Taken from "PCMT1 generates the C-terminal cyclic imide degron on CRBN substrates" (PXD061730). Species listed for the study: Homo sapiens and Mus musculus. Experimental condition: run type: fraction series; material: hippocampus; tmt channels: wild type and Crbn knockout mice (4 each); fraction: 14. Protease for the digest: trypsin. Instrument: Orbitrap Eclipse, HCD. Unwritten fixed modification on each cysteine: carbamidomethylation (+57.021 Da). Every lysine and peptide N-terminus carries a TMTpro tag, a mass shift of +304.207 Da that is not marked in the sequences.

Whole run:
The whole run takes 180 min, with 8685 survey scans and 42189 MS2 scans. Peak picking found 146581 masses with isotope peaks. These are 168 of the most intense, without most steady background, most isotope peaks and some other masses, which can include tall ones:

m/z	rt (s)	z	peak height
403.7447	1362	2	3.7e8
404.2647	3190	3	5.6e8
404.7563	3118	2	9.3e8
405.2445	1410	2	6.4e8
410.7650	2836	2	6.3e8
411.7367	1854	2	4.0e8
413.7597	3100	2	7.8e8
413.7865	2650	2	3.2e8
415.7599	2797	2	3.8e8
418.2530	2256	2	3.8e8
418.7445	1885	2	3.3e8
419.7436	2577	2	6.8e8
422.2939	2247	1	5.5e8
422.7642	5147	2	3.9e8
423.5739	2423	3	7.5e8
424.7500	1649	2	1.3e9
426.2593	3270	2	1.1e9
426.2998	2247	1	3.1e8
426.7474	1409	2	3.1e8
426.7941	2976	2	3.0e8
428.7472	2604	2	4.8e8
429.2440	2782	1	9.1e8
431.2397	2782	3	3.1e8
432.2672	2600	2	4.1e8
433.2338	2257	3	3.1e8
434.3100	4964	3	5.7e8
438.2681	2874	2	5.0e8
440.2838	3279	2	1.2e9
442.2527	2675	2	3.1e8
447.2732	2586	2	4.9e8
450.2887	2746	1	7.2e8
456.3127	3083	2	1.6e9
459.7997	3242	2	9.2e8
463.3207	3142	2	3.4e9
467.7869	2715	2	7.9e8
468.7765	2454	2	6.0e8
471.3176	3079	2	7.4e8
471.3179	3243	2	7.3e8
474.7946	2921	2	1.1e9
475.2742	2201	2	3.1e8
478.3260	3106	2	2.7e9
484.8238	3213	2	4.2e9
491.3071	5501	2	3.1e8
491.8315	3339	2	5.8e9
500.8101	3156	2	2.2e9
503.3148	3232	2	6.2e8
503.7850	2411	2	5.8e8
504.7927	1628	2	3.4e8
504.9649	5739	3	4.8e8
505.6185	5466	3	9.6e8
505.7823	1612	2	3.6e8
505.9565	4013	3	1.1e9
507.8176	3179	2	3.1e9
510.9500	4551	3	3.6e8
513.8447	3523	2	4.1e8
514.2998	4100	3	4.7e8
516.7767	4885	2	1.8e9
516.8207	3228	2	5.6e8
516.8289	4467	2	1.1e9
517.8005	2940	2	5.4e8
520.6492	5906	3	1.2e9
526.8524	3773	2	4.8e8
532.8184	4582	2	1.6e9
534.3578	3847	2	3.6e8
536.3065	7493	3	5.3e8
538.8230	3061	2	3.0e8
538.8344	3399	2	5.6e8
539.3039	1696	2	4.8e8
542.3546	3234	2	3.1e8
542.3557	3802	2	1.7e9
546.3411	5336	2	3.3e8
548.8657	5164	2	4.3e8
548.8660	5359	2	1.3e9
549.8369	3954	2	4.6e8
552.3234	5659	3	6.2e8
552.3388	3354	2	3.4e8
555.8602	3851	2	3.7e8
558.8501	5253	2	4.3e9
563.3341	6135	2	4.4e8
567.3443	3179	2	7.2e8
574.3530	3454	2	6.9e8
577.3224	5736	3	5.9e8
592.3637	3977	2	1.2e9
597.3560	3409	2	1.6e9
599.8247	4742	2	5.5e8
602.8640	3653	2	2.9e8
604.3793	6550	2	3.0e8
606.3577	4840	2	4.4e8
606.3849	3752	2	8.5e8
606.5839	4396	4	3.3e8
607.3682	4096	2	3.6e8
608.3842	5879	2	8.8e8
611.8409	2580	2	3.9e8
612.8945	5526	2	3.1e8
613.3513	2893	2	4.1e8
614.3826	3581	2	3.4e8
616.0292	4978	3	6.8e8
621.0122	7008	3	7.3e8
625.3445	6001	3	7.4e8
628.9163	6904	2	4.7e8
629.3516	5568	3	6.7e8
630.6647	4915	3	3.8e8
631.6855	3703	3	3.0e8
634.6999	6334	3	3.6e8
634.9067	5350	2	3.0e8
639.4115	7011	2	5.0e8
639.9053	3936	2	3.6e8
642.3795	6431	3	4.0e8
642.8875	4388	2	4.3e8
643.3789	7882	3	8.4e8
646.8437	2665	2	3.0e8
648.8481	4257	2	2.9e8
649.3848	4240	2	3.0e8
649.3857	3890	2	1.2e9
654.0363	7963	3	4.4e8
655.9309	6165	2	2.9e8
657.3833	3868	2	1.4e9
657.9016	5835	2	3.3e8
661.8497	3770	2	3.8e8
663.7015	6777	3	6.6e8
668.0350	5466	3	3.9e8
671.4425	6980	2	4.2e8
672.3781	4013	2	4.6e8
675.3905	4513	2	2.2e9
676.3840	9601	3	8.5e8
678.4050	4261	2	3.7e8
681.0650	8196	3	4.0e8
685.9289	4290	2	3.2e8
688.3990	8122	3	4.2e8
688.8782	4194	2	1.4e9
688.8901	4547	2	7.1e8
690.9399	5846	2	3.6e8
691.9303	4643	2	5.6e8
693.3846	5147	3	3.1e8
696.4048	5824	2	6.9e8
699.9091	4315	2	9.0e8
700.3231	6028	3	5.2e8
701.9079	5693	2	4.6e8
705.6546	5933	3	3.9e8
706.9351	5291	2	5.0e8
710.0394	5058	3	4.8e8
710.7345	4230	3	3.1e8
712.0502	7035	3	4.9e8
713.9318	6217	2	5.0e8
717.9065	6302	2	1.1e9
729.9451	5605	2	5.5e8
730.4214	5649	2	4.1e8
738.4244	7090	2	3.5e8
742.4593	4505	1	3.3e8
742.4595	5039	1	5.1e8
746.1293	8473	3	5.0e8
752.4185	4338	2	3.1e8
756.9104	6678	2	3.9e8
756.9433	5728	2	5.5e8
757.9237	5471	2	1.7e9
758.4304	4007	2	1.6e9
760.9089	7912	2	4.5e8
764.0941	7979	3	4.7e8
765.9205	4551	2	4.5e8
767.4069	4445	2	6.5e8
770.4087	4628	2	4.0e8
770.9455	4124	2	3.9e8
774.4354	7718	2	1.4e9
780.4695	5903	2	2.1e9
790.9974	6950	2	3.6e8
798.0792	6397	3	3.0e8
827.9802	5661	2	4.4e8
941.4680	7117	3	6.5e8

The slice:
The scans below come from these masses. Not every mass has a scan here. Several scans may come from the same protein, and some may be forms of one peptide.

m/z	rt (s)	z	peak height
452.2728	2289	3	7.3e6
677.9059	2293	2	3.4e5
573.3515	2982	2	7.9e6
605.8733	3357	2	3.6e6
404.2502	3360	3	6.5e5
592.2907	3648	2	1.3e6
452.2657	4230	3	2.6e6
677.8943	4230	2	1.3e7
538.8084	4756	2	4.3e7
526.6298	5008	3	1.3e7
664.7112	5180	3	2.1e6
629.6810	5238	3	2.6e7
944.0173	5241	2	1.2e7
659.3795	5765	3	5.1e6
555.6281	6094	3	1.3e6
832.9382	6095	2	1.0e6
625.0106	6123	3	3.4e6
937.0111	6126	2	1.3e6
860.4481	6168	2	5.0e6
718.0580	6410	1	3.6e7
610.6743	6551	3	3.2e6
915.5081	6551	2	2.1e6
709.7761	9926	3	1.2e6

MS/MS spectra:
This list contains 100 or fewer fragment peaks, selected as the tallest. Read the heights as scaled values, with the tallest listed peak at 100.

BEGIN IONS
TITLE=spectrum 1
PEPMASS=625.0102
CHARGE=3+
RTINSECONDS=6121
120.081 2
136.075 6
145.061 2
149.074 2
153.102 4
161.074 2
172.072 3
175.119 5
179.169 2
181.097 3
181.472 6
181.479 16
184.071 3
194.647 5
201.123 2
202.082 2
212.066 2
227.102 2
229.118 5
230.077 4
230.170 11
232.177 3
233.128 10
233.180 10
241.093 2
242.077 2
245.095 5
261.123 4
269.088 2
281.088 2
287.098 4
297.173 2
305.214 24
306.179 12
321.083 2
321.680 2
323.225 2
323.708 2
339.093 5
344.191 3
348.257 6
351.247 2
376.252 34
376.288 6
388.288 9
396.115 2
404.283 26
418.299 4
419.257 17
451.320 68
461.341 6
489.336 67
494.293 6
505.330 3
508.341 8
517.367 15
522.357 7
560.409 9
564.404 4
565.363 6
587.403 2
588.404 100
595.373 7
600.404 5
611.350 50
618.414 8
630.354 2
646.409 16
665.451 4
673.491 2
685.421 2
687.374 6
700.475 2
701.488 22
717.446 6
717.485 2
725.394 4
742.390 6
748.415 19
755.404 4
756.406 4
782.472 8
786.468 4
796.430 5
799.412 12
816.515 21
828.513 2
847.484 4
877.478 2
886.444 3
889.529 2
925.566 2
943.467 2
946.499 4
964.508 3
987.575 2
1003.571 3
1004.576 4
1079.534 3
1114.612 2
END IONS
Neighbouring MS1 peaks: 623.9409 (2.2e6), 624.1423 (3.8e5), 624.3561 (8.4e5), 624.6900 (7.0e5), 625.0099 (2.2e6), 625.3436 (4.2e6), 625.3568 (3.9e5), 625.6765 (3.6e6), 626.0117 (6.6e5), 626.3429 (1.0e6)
Proposed sequence: VLEACSIACNK [0.99]
Ions assigned: 305.214 -> tag ion, 376.288 -> a1+, 404.283 -> b1+, 451.320 -> y1+, 517.367 -> b2+, 565.363 -> y2+, 618.414 -> a3+, 646.409 -> b3+, 717.446 -> b4+, 725.394 -> y3+, 796.430 -> y4+, 877.478 -> b5+, 946.499 -> b6-H2O+, 964.508 -> b6+

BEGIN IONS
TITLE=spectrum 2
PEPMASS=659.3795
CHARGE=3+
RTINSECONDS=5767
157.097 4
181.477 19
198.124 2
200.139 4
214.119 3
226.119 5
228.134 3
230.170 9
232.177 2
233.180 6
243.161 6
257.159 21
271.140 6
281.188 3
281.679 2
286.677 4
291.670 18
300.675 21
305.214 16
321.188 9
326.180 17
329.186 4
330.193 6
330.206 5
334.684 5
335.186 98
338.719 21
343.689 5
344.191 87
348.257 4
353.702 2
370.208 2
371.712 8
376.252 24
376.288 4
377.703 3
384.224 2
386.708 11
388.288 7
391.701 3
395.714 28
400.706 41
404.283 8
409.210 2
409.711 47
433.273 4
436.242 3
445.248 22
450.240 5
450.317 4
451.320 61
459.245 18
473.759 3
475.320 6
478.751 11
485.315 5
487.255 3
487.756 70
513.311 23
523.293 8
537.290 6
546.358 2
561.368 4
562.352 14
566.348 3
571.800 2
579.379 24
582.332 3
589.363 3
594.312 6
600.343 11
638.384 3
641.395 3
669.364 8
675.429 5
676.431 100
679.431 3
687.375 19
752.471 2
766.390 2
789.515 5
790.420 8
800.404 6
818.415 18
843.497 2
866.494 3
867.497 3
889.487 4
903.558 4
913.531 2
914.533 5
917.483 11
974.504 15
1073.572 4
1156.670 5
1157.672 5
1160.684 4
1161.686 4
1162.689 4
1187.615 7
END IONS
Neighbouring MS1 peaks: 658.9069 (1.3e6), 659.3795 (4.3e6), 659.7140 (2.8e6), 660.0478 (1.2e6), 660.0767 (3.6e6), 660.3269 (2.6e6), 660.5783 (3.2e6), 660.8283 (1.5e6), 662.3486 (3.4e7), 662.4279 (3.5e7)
Proposed sequence: AHSSMVGVNLPQK [0.99]
Ions assigned: 157.097 -> internal VG, 198.124 -> internal PQ-CO, 200.139 -> internal NL-CO, 214.119 -> internal VN, 226.119 -> internal PQ, 228.134 -> internal NL, 257.159 -> b2++, 271.140 -> internal GVN, 281.679 -> y2-NH3++, 291.670 -> b3-H2O++, 300.675 -> b3++, 305.214 -> tag ion, 330.206 -> y3-NH3++, 335.186 -> b4-H2O++, 338.719 -> y3++, 344.191 -> b4++, 348.257 -> a1+, 370.208 -> internal VGVN, 376.252 -> b1+, 384.224 -> internal GVNL, 400.706 -> b5-H2O++, 409.711 -> b5++, 450.240 -> b6-H2O++, 451.320 -> y1+, 459.245 -> b6++, 478.751 -> b7-H2O++, 485.315 -> a2+, 487.756 -> b7++, 513.311 -> b2+, 537.290 -> b8++, 561.368 -> y2-H2O+, 562.352 -> y2-NH3+, 579.379 -> y2+, 582.332 -> b3-H2O+, 594.312 -> b9++, 600.343 -> b3+, 669.364 -> b4-H2O+, 676.431 -> y3+, 687.375 -> b4+, 789.515 -> y4+, 790.420 -> a5+, 800.404 -> b5-H2O+, 818.415 -> b5+, 889.487 -> a6+, 903.558 -> y5+, 917.483 -> b6+, 974.504 -> b7+, 1073.572 -> b8+, 1187.615 -> b9+

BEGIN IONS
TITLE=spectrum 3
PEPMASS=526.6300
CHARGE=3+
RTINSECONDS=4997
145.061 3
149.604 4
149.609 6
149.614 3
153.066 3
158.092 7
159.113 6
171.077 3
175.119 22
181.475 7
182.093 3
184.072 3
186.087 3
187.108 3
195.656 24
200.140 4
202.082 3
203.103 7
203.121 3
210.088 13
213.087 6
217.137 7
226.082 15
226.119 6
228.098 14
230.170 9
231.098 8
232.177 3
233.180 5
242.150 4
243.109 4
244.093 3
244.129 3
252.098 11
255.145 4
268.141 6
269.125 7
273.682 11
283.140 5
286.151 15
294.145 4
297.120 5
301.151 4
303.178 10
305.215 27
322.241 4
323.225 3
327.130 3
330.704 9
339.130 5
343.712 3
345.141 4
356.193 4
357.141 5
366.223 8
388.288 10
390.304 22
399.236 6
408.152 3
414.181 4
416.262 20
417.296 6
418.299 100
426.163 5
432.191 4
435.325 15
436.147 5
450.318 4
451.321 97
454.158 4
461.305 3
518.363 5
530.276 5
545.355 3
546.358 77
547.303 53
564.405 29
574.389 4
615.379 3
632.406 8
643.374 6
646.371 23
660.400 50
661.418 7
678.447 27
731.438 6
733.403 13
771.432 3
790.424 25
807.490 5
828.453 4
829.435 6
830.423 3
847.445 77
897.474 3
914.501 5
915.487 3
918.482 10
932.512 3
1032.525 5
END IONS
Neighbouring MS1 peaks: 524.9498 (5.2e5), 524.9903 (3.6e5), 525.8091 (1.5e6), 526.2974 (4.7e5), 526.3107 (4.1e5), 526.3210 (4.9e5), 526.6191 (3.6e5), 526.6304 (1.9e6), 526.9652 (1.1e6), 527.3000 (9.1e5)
Proposed sequence: IQNAGGSVMIQR [0.99]
Ions assigned: 145.061 -> internal GS, 158.092 -> y1-NH3+, 159.113 -> internal SV-CO, 175.119 -> y1+, 184.072 -> internal GGS-H2O, 186.087 -> internal NA, 187.108 -> internal SV, 202.082 -> internal GGS, 226.119 -> internal GSV-H2O, 242.150 -> internal IQ, 243.109 -> internal QN, 244.129 -> internal GSV, 286.151 -> y2-NH3+, 301.151 -> internal GGSV, 303.178 -> y2+, 305.215 -> tag ion, 390.304 -> a1+, 399.236 -> y3-NH3+, 416.262 -> y3+, 418.299 -> b1+, 518.363 -> a2+, 530.276 -> y4-NH3+, 546.358 -> b2+, 547.303 -> y4+, 632.406 -> a3+, 643.374 -> b3-NH3+, 646.371 -> y5+, 660.400 -> b3+, 731.438 -> b4+, 733.403 -> y6+, 771.432 -> b5-NH3+, 790.424 -> y7+, 828.453 -> b6-NH3+, 829.435 -> y8-H2O+, 830.423 -> y8-NH3+, 847.445 -> y8+, 914.501 -> b7-H2O+, 915.487 -> b7-NH3+, 918.482 -> y9+, 932.512 -> b7+, 1032.525 -> y10+

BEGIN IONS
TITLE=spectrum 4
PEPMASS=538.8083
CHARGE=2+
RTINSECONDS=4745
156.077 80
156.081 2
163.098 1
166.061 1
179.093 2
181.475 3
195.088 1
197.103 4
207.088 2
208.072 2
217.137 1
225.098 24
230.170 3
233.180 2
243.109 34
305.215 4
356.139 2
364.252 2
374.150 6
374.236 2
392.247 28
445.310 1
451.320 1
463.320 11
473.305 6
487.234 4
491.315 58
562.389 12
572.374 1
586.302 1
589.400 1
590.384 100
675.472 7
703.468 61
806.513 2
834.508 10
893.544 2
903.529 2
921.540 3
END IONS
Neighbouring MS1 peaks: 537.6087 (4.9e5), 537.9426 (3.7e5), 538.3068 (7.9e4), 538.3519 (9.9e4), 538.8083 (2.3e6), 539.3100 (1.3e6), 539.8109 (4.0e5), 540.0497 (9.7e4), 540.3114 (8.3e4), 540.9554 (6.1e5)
Proposed sequence: SVVLMSH [0.99]
Ions assigned: 156.077 -> y1+, 225.098 -> y2-H2O+, 243.109 -> y2+, 305.215 -> tag ion, 356.139 -> y3-H2O+, 364.252 -> a1+, 374.150 -> y3+, 392.247 -> b1+, 463.320 -> a2+, 473.305 -> b2-H2O+, 487.234 -> y4+, 491.315 -> b2+, 562.389 -> a3+, 572.374 -> b3-H2O+, 586.302 -> y5+, 590.384 -> b3+, 675.472 -> a4+, 703.468 -> b4+, 806.513 -> a5+, 834.508 -> b5+, 893.544 -> a6+, 903.529 -> b6-H2O+, 921.540 -> b6+

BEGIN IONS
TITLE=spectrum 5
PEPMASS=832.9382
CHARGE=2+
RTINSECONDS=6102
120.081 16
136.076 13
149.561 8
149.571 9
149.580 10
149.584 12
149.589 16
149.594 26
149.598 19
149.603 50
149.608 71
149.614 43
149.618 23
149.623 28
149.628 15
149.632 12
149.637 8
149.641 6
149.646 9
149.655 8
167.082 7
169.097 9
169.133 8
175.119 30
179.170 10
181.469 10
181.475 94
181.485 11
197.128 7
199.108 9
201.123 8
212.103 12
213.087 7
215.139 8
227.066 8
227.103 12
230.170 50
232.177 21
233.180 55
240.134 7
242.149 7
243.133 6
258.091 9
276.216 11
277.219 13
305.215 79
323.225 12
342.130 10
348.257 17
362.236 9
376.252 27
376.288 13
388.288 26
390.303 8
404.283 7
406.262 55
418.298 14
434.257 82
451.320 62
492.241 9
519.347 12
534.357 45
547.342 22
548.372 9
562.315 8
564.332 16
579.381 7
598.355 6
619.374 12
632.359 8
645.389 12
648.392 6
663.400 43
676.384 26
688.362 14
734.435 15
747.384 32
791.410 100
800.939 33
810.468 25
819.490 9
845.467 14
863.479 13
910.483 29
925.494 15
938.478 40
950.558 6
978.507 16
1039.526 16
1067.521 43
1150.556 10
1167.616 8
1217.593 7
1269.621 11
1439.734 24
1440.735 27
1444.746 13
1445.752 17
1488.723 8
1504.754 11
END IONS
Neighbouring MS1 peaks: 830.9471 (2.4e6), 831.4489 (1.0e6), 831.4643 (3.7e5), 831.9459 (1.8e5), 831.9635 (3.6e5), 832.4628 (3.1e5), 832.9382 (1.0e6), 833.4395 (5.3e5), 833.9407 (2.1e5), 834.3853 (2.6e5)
Proposed sequence: ELEDFEM[Oxidation]K [0.99]
Ions assigned: 120.081 -> imm F, 305.215 -> tag ion, 406.262 -> a1+, 434.257 -> b1+, 451.320 -> y1+, 519.347 -> a2+, 534.357 -> y2-CH4SO+, 547.342 -> b2+, 598.355 -> y2+, 648.392 -> a3+, 663.400 -> y3-CH4SO+, 676.384 -> b3+, 791.410 -> b4+, 800.939 -> prec-CH4SO++, 810.468 -> y4-CH4SO+, 910.483 -> a5+, 925.494 -> y5-CH4SO+, 938.478 -> b5+, 1039.526 -> a6+, 1067.521 -> b6+, 1150.556 -> b7-CH4SO+, 1167.616 -> y7-CH4SO+

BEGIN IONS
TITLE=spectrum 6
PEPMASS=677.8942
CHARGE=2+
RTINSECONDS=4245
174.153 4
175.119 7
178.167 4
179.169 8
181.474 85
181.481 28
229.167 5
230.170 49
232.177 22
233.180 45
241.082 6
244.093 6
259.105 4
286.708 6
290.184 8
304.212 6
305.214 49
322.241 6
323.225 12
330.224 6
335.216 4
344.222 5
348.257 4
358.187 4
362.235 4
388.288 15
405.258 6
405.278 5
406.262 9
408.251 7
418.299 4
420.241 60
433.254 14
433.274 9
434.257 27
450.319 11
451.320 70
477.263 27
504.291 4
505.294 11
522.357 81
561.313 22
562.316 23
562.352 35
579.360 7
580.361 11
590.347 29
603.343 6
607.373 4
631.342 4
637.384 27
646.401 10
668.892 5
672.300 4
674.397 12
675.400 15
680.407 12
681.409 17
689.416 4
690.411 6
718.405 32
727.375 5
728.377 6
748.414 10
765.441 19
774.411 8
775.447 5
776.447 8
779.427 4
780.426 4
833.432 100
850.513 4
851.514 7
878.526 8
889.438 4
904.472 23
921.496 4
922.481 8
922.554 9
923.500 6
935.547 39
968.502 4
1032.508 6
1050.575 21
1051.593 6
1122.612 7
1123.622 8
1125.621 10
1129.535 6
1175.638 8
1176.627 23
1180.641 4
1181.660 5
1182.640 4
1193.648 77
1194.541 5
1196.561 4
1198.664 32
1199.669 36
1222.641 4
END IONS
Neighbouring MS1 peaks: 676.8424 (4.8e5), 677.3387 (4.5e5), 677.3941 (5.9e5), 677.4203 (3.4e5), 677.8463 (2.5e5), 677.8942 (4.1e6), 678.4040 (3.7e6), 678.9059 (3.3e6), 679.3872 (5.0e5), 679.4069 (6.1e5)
Proposed sequence: DGLQDAK [0.99]
Ions assigned: 305.214 -> tag ion, 420.241 -> b1+, 451.320 -> y1+, 477.263 -> b2+, 522.357 -> y2+, 562.352 -> a3+, 590.347 -> b3+, 637.384 -> y3+, 668.892 -> prec-H2O++, 690.411 -> a4+, 718.405 -> b4+, 748.414 -> y4-NH3+, 765.441 -> y4+, 833.432 -> b5+, 878.526 -> y5+, 904.472 -> b6+, 935.547 -> y6+
Probable co-eluting peptide: EAGITEK [z=2] - 505.294 -> b2+, 562.316 -> b3+, 580.361 -> y2+, 675.400 -> b4+, 681.409 -> y3+, 776.447 -> b5+, 851.514 -> y5+, 922.554 -> y6+

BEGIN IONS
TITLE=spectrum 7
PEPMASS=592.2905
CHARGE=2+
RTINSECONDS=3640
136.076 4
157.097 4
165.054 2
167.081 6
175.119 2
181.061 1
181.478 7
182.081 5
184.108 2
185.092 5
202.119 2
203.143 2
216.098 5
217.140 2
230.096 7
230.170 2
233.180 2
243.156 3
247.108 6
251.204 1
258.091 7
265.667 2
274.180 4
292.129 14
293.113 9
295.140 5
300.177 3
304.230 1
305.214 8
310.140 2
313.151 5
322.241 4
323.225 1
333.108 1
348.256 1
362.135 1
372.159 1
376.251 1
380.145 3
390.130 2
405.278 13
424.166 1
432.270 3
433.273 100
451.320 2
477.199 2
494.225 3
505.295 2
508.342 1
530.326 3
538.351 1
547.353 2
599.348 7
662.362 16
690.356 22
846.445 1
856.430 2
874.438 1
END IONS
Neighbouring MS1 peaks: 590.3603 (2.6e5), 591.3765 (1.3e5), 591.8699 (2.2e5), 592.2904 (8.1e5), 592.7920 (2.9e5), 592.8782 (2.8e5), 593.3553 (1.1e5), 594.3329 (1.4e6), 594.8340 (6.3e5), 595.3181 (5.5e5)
Proposed sequence: QPCPSQY [0.95]
Ions assigned: 136.076 -> imm Y, 157.097 -> internal PS-CO, 167.081 -> internal PS-H2O, 182.081 -> y1+, 185.092 -> internal PS, 216.098 -> internal SQ, 230.096 -> internal PC-CO, 258.091 -> internal PC, 292.129 -> y2-H2O+, 293.113 -> y2-NH3+, 295.140 -> internal PSQ-H2O, 305.214 -> tag ion, 310.140 -> y2+, 313.151 -> internal PSQ, 380.145 -> y3-NH3+, 405.278 -> a1+, 433.273 -> b1+, 477.199 -> y4-NH3+, 494.225 -> y4+, 530.326 -> b2+, 662.362 -> a3+, 690.356 -> b3+, 846.445 -> a5+, 856.430 -> b5-H2O+, 874.438 -> b5+

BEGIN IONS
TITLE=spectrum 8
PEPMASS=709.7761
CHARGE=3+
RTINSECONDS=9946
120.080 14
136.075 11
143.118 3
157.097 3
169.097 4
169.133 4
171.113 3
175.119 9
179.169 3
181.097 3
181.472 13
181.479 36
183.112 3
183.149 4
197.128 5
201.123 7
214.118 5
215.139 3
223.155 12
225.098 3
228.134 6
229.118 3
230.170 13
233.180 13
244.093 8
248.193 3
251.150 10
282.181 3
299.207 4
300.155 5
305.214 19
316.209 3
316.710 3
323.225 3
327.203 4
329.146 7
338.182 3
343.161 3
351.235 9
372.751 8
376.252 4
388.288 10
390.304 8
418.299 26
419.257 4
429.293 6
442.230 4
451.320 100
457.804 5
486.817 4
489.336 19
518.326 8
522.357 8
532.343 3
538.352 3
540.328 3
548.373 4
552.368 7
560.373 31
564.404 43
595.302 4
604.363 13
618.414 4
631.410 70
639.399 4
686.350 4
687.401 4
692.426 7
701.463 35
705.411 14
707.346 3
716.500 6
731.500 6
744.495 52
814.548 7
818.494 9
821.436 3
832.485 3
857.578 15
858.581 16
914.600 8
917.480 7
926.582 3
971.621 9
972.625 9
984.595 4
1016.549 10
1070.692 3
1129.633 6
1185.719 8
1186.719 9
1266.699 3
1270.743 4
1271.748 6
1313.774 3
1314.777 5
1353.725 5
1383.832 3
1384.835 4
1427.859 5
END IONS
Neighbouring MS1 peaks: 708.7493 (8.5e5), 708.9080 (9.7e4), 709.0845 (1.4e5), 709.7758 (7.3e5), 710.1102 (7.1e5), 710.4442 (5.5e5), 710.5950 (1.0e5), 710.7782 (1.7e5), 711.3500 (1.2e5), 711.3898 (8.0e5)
Proposed sequence: LAAAILGGVDQIHIK [0.99]
Ions assigned: 143.118 -> internal LG-CO, 157.097 -> internal GV, 171.113 -> internal LG, 214.118 -> internal AAA, 223.155 -> internal IH-CO, 228.134 -> internal LGG, 244.093 -> internal DQ, 251.150 -> internal IH, 305.214 -> tag ion, 327.203 -> internal AAAI, 329.146 -> internal GGVD, 343.161 -> internal VDQ, 351.235 -> y3++, 390.304 -> a1+, 418.299 -> b1+, 451.320 -> y1+, 489.336 -> b2+, 560.373 -> b3+, 564.404 -> y2+, 631.410 -> b4+, 701.463 -> y3+, 716.500 -> a5+, 744.495 -> b5+, 814.548 -> y4+, 857.578 -> b6+, 858.581 -> b6+ isotope, 914.600 -> b7+, 971.621 -> b8+, 972.625 -> b8+ isotope, 1070.692 -> b9+, 1185.719 -> b10+, 1186.719 -> b10+ isotope, 1270.743 -> y9+, 1271.748 -> y9+ isotope, 1313.774 -> b11+, 1383.832 -> y10+, 1384.835 -> y10+ isotope

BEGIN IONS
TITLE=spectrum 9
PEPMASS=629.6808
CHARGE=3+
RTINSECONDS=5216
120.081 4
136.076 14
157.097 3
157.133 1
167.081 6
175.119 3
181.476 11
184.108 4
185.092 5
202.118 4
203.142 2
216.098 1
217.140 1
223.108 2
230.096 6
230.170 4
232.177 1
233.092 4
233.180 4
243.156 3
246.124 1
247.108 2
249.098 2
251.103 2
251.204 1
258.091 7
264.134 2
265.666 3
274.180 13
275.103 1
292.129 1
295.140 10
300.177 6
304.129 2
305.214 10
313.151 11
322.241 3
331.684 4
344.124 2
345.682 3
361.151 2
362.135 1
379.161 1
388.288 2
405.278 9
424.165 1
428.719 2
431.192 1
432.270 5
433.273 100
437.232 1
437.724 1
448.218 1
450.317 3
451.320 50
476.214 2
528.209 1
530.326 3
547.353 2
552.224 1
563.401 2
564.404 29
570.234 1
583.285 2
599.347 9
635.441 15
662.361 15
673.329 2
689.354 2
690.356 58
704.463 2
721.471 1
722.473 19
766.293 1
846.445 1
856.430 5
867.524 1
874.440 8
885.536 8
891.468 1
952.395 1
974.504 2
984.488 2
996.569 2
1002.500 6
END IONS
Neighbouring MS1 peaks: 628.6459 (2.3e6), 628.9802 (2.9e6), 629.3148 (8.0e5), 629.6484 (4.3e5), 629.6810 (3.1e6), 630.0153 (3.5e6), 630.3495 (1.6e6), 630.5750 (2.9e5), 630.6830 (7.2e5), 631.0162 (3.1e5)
Relative to scan 7, this peptide measures about 703.45 Da heavier. The peaks in common include that scan's b1+, b2+, b3+ and b5+. Moved by the same mass: that scan's y1+ to 885.536 (y5+ here).
Proposed sequence: QPCPSQYSAIK [0.99]
Ions assigned: 136.076 -> imm Y, 157.097 -> internal PS-CO, 167.081 -> internal PS-H2O, 185.092 -> internal PS, 216.098 -> internal SQ, 223.108 -> internal YS-CO, 230.096 -> internal PC-CO, 233.092 -> internal YS-H2O, 251.103 -> internal YS, 258.091 -> internal PC, 264.134 -> internal QY-CO, 292.129 -> internal QY, 295.140 -> internal PSQ-H2O, 305.214 -> tag ion, 313.151 -> internal PSQ, 361.151 -> internal SQY-H2O, 379.161 -> internal SQY, 405.278 -> a1+, 433.273 -> b1+, 451.320 -> y1+, 476.214 -> internal PSQY, 530.326 -> b2+, 564.404 -> y2+, 570.234 -> internal PCPSQ, 599.347 -> y8++, 635.441 -> y3+, 662.361 -> a3+, 673.329 -> b3-NH3+, 690.356 -> b3+, 704.463 -> y4-H2O+, 722.473 -> y4+, 846.445 -> a5+, 856.430 -> b5-H2O+, 867.524 -> y5-H2O+, 874.440 -> b5+, 885.536 -> y5+, 974.504 -> a6+, 984.488 -> b6-H2O+, 996.569 -> y6-NH3+, 1002.500 -> b6+

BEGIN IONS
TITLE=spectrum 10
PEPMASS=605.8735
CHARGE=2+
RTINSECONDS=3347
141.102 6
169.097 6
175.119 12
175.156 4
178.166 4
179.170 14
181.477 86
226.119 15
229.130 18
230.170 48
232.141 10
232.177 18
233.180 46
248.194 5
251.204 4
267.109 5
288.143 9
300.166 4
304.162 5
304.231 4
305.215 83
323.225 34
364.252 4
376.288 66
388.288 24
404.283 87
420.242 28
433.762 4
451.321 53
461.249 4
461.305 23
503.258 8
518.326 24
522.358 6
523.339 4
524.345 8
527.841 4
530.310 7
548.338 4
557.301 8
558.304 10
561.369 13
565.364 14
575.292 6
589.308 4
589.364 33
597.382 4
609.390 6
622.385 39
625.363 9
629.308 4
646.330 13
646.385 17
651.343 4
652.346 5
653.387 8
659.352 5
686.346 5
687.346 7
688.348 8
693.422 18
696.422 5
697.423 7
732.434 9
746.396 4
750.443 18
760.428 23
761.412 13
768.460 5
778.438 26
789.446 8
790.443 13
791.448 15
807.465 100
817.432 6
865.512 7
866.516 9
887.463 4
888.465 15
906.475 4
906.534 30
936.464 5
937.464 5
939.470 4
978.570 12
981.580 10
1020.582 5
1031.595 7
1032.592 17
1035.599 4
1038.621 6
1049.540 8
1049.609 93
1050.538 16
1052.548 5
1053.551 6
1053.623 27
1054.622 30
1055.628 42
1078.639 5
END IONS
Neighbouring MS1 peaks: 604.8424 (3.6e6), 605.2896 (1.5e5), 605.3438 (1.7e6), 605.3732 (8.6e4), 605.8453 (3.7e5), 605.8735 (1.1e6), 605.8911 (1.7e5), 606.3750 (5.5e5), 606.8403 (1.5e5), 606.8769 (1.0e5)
Proposed sequence: VGGAGNK [0.99]
Ions assigned: 305.215 -> tag ion, 376.288 -> a1+, 404.283 -> b1+, 451.321 -> y1+, 461.305 -> b2+, 518.326 -> b3+, 548.338 -> y2-NH3+, 561.369 -> a4+, 565.364 -> y2+, 589.364 -> b4+, 622.385 -> y3+, 646.385 -> b5+, 693.422 -> y4+, 732.434 -> a6+, 750.443 -> y5+, 760.428 -> b6+, 790.443 -> y6-NH3+, 807.465 -> y6+

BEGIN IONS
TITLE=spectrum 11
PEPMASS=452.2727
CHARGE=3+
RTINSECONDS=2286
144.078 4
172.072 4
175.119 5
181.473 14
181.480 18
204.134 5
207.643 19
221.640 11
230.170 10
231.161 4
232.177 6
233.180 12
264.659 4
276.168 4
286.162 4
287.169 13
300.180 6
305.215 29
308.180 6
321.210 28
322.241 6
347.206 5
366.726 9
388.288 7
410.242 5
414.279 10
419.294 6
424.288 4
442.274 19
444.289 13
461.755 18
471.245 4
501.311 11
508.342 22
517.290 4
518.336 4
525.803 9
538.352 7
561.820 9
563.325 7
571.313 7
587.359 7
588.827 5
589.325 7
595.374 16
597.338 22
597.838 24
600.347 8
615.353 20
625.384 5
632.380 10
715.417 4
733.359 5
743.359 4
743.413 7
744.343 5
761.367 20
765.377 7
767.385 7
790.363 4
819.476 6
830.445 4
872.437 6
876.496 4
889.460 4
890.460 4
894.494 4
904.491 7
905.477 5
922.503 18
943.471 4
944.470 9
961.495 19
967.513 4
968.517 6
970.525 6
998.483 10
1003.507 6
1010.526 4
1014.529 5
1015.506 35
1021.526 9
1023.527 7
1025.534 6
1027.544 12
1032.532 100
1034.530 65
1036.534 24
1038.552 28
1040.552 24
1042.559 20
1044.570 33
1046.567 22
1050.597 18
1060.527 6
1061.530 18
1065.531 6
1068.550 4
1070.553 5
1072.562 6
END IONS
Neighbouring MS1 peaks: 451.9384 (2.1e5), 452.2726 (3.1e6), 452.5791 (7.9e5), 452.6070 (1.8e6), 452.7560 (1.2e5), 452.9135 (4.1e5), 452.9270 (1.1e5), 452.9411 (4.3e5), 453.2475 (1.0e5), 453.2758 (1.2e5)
Proposed sequence: RGNQSGK [0.90]
Ions assigned: 231.161 -> b1++, 305.215 -> tag ion, 308.180 -> b3-NH3++, 501.311 -> b2-NH3+, 508.342 -> y2+, 518.336 -> b2+, 595.374 -> y3+, 615.353 -> b3-NH3+, 632.380 -> b3+, 743.413 -> b4-NH3+, 830.445 -> b5-NH3+, 876.496 -> a6+, 894.494 -> y6+, 904.491 -> b6+

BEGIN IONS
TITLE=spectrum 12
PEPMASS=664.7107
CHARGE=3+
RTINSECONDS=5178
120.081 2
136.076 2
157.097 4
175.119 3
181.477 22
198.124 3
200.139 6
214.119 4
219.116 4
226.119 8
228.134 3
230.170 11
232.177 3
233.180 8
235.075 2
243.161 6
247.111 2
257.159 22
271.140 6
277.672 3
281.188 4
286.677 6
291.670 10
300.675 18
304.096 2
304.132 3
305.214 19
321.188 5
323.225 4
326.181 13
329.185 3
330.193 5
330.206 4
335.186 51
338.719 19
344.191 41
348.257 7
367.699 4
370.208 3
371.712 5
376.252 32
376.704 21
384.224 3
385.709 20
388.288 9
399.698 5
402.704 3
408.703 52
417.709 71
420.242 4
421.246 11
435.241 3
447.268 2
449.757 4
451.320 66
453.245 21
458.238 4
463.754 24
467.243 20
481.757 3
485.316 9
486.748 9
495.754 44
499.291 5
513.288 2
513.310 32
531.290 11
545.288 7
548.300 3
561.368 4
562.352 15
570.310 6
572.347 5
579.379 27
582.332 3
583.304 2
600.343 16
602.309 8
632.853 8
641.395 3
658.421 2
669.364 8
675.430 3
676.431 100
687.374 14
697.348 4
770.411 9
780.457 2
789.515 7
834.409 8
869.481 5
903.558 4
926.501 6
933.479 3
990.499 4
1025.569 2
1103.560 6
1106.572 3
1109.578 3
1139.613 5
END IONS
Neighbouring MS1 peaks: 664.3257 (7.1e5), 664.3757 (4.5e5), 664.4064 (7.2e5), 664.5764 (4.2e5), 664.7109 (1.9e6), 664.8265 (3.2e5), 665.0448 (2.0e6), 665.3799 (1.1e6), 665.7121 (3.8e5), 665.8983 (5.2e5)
Compared with scan 2, this peptide measures about 15.99 Da heavier. Recurring here: that scan's b4+, b4++, y1+, y2+, y3+, y3++, y4+ and y5+. Shifted by that mass, divided by the ion's charge: that scan's b5+ to 834.409, b5++ to 417.709, b6+ to 933.479, b6++ to 467.243, b7+ to 990.499.
Proposed sequence: AHSSM[Oxidation]VGVNLPQK [0.99]
Ions assigned: 157.097 -> internal VG, 198.124 -> internal PQ-CO, 200.139 -> internal NL-CO, 214.119 -> internal VN, 219.116 -> internal M[Oxidation]V-CO, 226.119 -> internal PQ, 228.134 -> internal NL, 235.075 -> internal SM[Oxidation], 247.111 -> internal M[Oxidation]V, 257.159 -> b2++, 271.140 -> internal GVN, 291.670 -> b3-H2O++, 300.675 -> b3++, 304.132 -> internal M[Oxidation]VG, 305.214 -> tag ion, 330.206 -> y3-NH3++, 335.186 -> b4-H2O++, 338.719 -> y3++, 344.191 -> b4++, 348.257 -> a1+, 370.208 -> internal VGVN, 376.252 -> b1+, 384.224 -> internal GVNL, 408.703 -> b5-H2O++, 417.709 -> b5++, 451.320 -> y1+, 453.245 -> internal NLPQ, 458.238 -> b6-H2O++, 467.243 -> b6++, 485.316 -> a2+, 486.748 -> b7-H2O++, 495.754 -> b7++, 513.310 -> b2+, 545.288 -> b8++, 561.368 -> y2-H2O+, 562.352 -> y2-NH3+, 572.347 -> a3+, 579.379 -> y2+, 582.332 -> b3-H2O+, 600.343 -> b3+, 602.309 -> b9++, 658.421 -> y3-H2O+, 669.364 -> b4-H2O+, 676.431 -> y3+, 687.374 -> b4+, 770.411 -> b5-CH4SO+, 789.515 -> y4+, 834.409 -> b5+, 869.481 -> b6-CH4SO+, 903.558 -> y5+, 926.501 -> b7-CH4SO+, 933.479 -> b6+, 990.499 -> b7+, 1025.569 -> b8-CH4SO+, 1139.613 -> b9-CH4SO+

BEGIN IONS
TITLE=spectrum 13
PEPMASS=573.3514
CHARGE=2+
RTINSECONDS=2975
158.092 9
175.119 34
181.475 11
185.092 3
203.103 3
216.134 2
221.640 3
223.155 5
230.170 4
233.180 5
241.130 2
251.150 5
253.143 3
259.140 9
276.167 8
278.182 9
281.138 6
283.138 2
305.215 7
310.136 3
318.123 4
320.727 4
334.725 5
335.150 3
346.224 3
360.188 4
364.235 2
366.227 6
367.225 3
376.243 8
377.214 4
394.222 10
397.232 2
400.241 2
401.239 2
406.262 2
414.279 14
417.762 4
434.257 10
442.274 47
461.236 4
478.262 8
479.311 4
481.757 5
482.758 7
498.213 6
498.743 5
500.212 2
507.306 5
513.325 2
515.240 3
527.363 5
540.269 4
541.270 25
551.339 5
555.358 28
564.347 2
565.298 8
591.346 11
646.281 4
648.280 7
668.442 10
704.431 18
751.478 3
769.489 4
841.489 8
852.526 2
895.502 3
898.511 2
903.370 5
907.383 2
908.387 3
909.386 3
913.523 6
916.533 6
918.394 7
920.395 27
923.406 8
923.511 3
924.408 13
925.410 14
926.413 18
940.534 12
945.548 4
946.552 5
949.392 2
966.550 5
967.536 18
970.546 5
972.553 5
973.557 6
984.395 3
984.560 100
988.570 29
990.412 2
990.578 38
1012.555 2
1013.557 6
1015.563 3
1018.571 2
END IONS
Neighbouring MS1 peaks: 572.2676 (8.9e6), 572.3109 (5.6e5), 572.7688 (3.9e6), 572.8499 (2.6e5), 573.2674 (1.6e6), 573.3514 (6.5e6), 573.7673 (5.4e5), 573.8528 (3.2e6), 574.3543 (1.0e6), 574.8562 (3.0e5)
Proposed sequence: HIITTTR [0.99]
Ions assigned: 158.092 -> y1-NH3+, 175.119 -> y1+, 259.140 -> y2-NH3+, 276.167 -> y2+, 305.215 -> tag ion, 360.188 -> y3-NH3+, 376.243 -> b4-H2O++, 377.214 -> y3+, 414.279 -> a1+, 442.274 -> b1+, 461.236 -> y4-NH3+, 478.262 -> y4+, 527.363 -> a2+, 555.358 -> b2+, 564.347 -> prec-H2O++, 591.346 -> y5+, 668.442 -> b3+, 704.431 -> y6+, 751.478 -> b4-H2O+, 769.489 -> b4+, 852.526 -> b5-H2O+

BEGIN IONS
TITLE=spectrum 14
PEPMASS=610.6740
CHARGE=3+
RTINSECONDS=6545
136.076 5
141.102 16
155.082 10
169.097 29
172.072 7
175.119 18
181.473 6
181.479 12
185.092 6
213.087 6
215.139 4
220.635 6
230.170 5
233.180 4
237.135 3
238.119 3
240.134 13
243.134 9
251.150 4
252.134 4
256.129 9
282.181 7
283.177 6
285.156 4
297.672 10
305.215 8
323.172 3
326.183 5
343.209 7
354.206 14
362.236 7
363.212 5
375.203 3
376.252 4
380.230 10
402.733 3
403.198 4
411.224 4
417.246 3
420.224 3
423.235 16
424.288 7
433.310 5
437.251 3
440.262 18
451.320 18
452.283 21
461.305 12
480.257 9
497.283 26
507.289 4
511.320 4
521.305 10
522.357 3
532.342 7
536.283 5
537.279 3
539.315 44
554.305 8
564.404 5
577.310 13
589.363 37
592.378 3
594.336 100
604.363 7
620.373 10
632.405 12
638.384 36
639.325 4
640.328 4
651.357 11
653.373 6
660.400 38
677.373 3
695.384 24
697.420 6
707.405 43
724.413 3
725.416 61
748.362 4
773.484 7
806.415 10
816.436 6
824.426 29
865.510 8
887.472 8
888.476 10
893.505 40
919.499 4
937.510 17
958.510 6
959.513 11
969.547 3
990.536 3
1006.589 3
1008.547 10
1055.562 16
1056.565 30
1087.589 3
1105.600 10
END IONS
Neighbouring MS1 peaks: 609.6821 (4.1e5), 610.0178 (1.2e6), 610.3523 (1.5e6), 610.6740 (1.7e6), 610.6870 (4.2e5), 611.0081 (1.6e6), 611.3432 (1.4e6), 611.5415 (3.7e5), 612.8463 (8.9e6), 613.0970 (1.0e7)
Proposed sequence: FSVSPALETPGPPAR [0.99]
Ions assigned: 141.102 -> internal PA-CO, 155.082 -> internal PG, 169.097 -> internal PA, 175.119 -> y1+, 185.092 -> internal SP, 215.139 -> internal LE-CO, 220.635 -> y4++, 238.119 -> internal SPA-H2O, 243.134 -> internal LE, 252.134 -> internal PGP, 256.129 -> internal SPA, 282.181 -> internal PAL, 297.672 -> y6++, 305.215 -> tag ion, 323.172 -> internal GPPA, 326.183 -> y3-NH3+, 343.209 -> y3+, 411.224 -> internal PALE, 420.224 -> internal PGPPA, 423.235 -> y4-NH3+, 424.288 -> a1+, 440.262 -> y4+, 452.283 -> b1+, 480.257 -> y5-NH3+, 497.283 -> y5+, 511.320 -> a2+, 521.305 -> b2-H2O+, 539.315 -> b2+, 577.310 -> y6-NH3+, 594.336 -> y6+, 620.373 -> b3-H2O+, 638.384 -> b3+, 677.373 -> y7-H2O+, 695.384 -> y7+, 697.420 -> a4+, 707.405 -> b4-H2O+, 725.416 -> b4+, 806.415 -> y8-H2O+, 824.426 -> y8+, 865.510 -> a6+, 893.505 -> b6+, 919.499 -> y9-H2O+, 937.510 -> y9+, 990.536 -> y10-H2O+, 1006.589 -> b7+, 1008.547 -> y10+, 1087.589 -> y11-H2O+, 1105.600 -> y11+

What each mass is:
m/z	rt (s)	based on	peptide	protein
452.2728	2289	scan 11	RGNQSGK	FBL
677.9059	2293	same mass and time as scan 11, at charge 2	RGNQSGK	FBL
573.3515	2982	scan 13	HIITTTR	Bpnt1
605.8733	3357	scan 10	VGGAGNK	Bpnt1
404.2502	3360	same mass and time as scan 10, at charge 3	VGGAGNK	Bpnt1
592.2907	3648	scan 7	QPCPSQY	Bpnt1
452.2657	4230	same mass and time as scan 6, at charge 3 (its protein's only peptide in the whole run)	DGLQDAK	Chkb (rests on one peptide)
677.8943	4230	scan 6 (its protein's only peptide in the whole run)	DGLQDAK	Chkb (rests on one peptide)
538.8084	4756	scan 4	SVVLMSH	Pgk1 (or a close relative)
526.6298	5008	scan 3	IQNAGGSVMIQR	Ppm1a (or a close relative)
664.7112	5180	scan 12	AHSSM[Oxidation]VGVNLPQK	Pgk1
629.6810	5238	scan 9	QPCPSQYSAIK	Bpnt1
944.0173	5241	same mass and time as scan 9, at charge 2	QPCPSQYSAIK	Bpnt1
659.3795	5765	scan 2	AHSSMVGVNLPQK	Pgk1
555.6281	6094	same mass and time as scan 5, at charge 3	ELEDFEM[Oxidation]K	Abcf2
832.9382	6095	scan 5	ELEDFEM[Oxidation]K	Abcf2
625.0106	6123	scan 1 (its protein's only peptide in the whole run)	VLEACSIACNK	Shmt1 (rests on one peptide)
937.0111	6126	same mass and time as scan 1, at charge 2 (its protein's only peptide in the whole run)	VLEACSIACNK	Shmt1 (rests on one peptide)
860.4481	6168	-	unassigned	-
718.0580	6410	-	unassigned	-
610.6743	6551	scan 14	FSVSPALETPGPPAR	Lmtk3
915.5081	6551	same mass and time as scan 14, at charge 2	FSVSPALETPGPPAR	Lmtk3
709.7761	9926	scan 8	LAAAILGGVDQIHIK	FBL (or a close relative)

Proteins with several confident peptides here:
- Scans 2, 4 and 12: 2 peptides of Phosphoglycerate kinase 1 (Pgk1, P09411). These scans cover residues 57-63 and 172-184 of its 417 residues. 1 of the peptides could also come from a close relative.
- Scans 7, 9, 10 and 13: 4 peptides of 3'(2'),5'-bisphosphate nucleotidase 1 (Bpnt1, Q9Z0S1). These scans cover residues 98-108, 190-196 and 218-224 of its 308 residues.
- Scans 8 and 11: 2 peptides of rRNA 2'-O-methyltransferase fibrillarin (FBL, P22087, Homo sapiens). These scans cover residues 78-84 and 144-158 of its 321 residues. 1 of the peptides could also come from a close relative.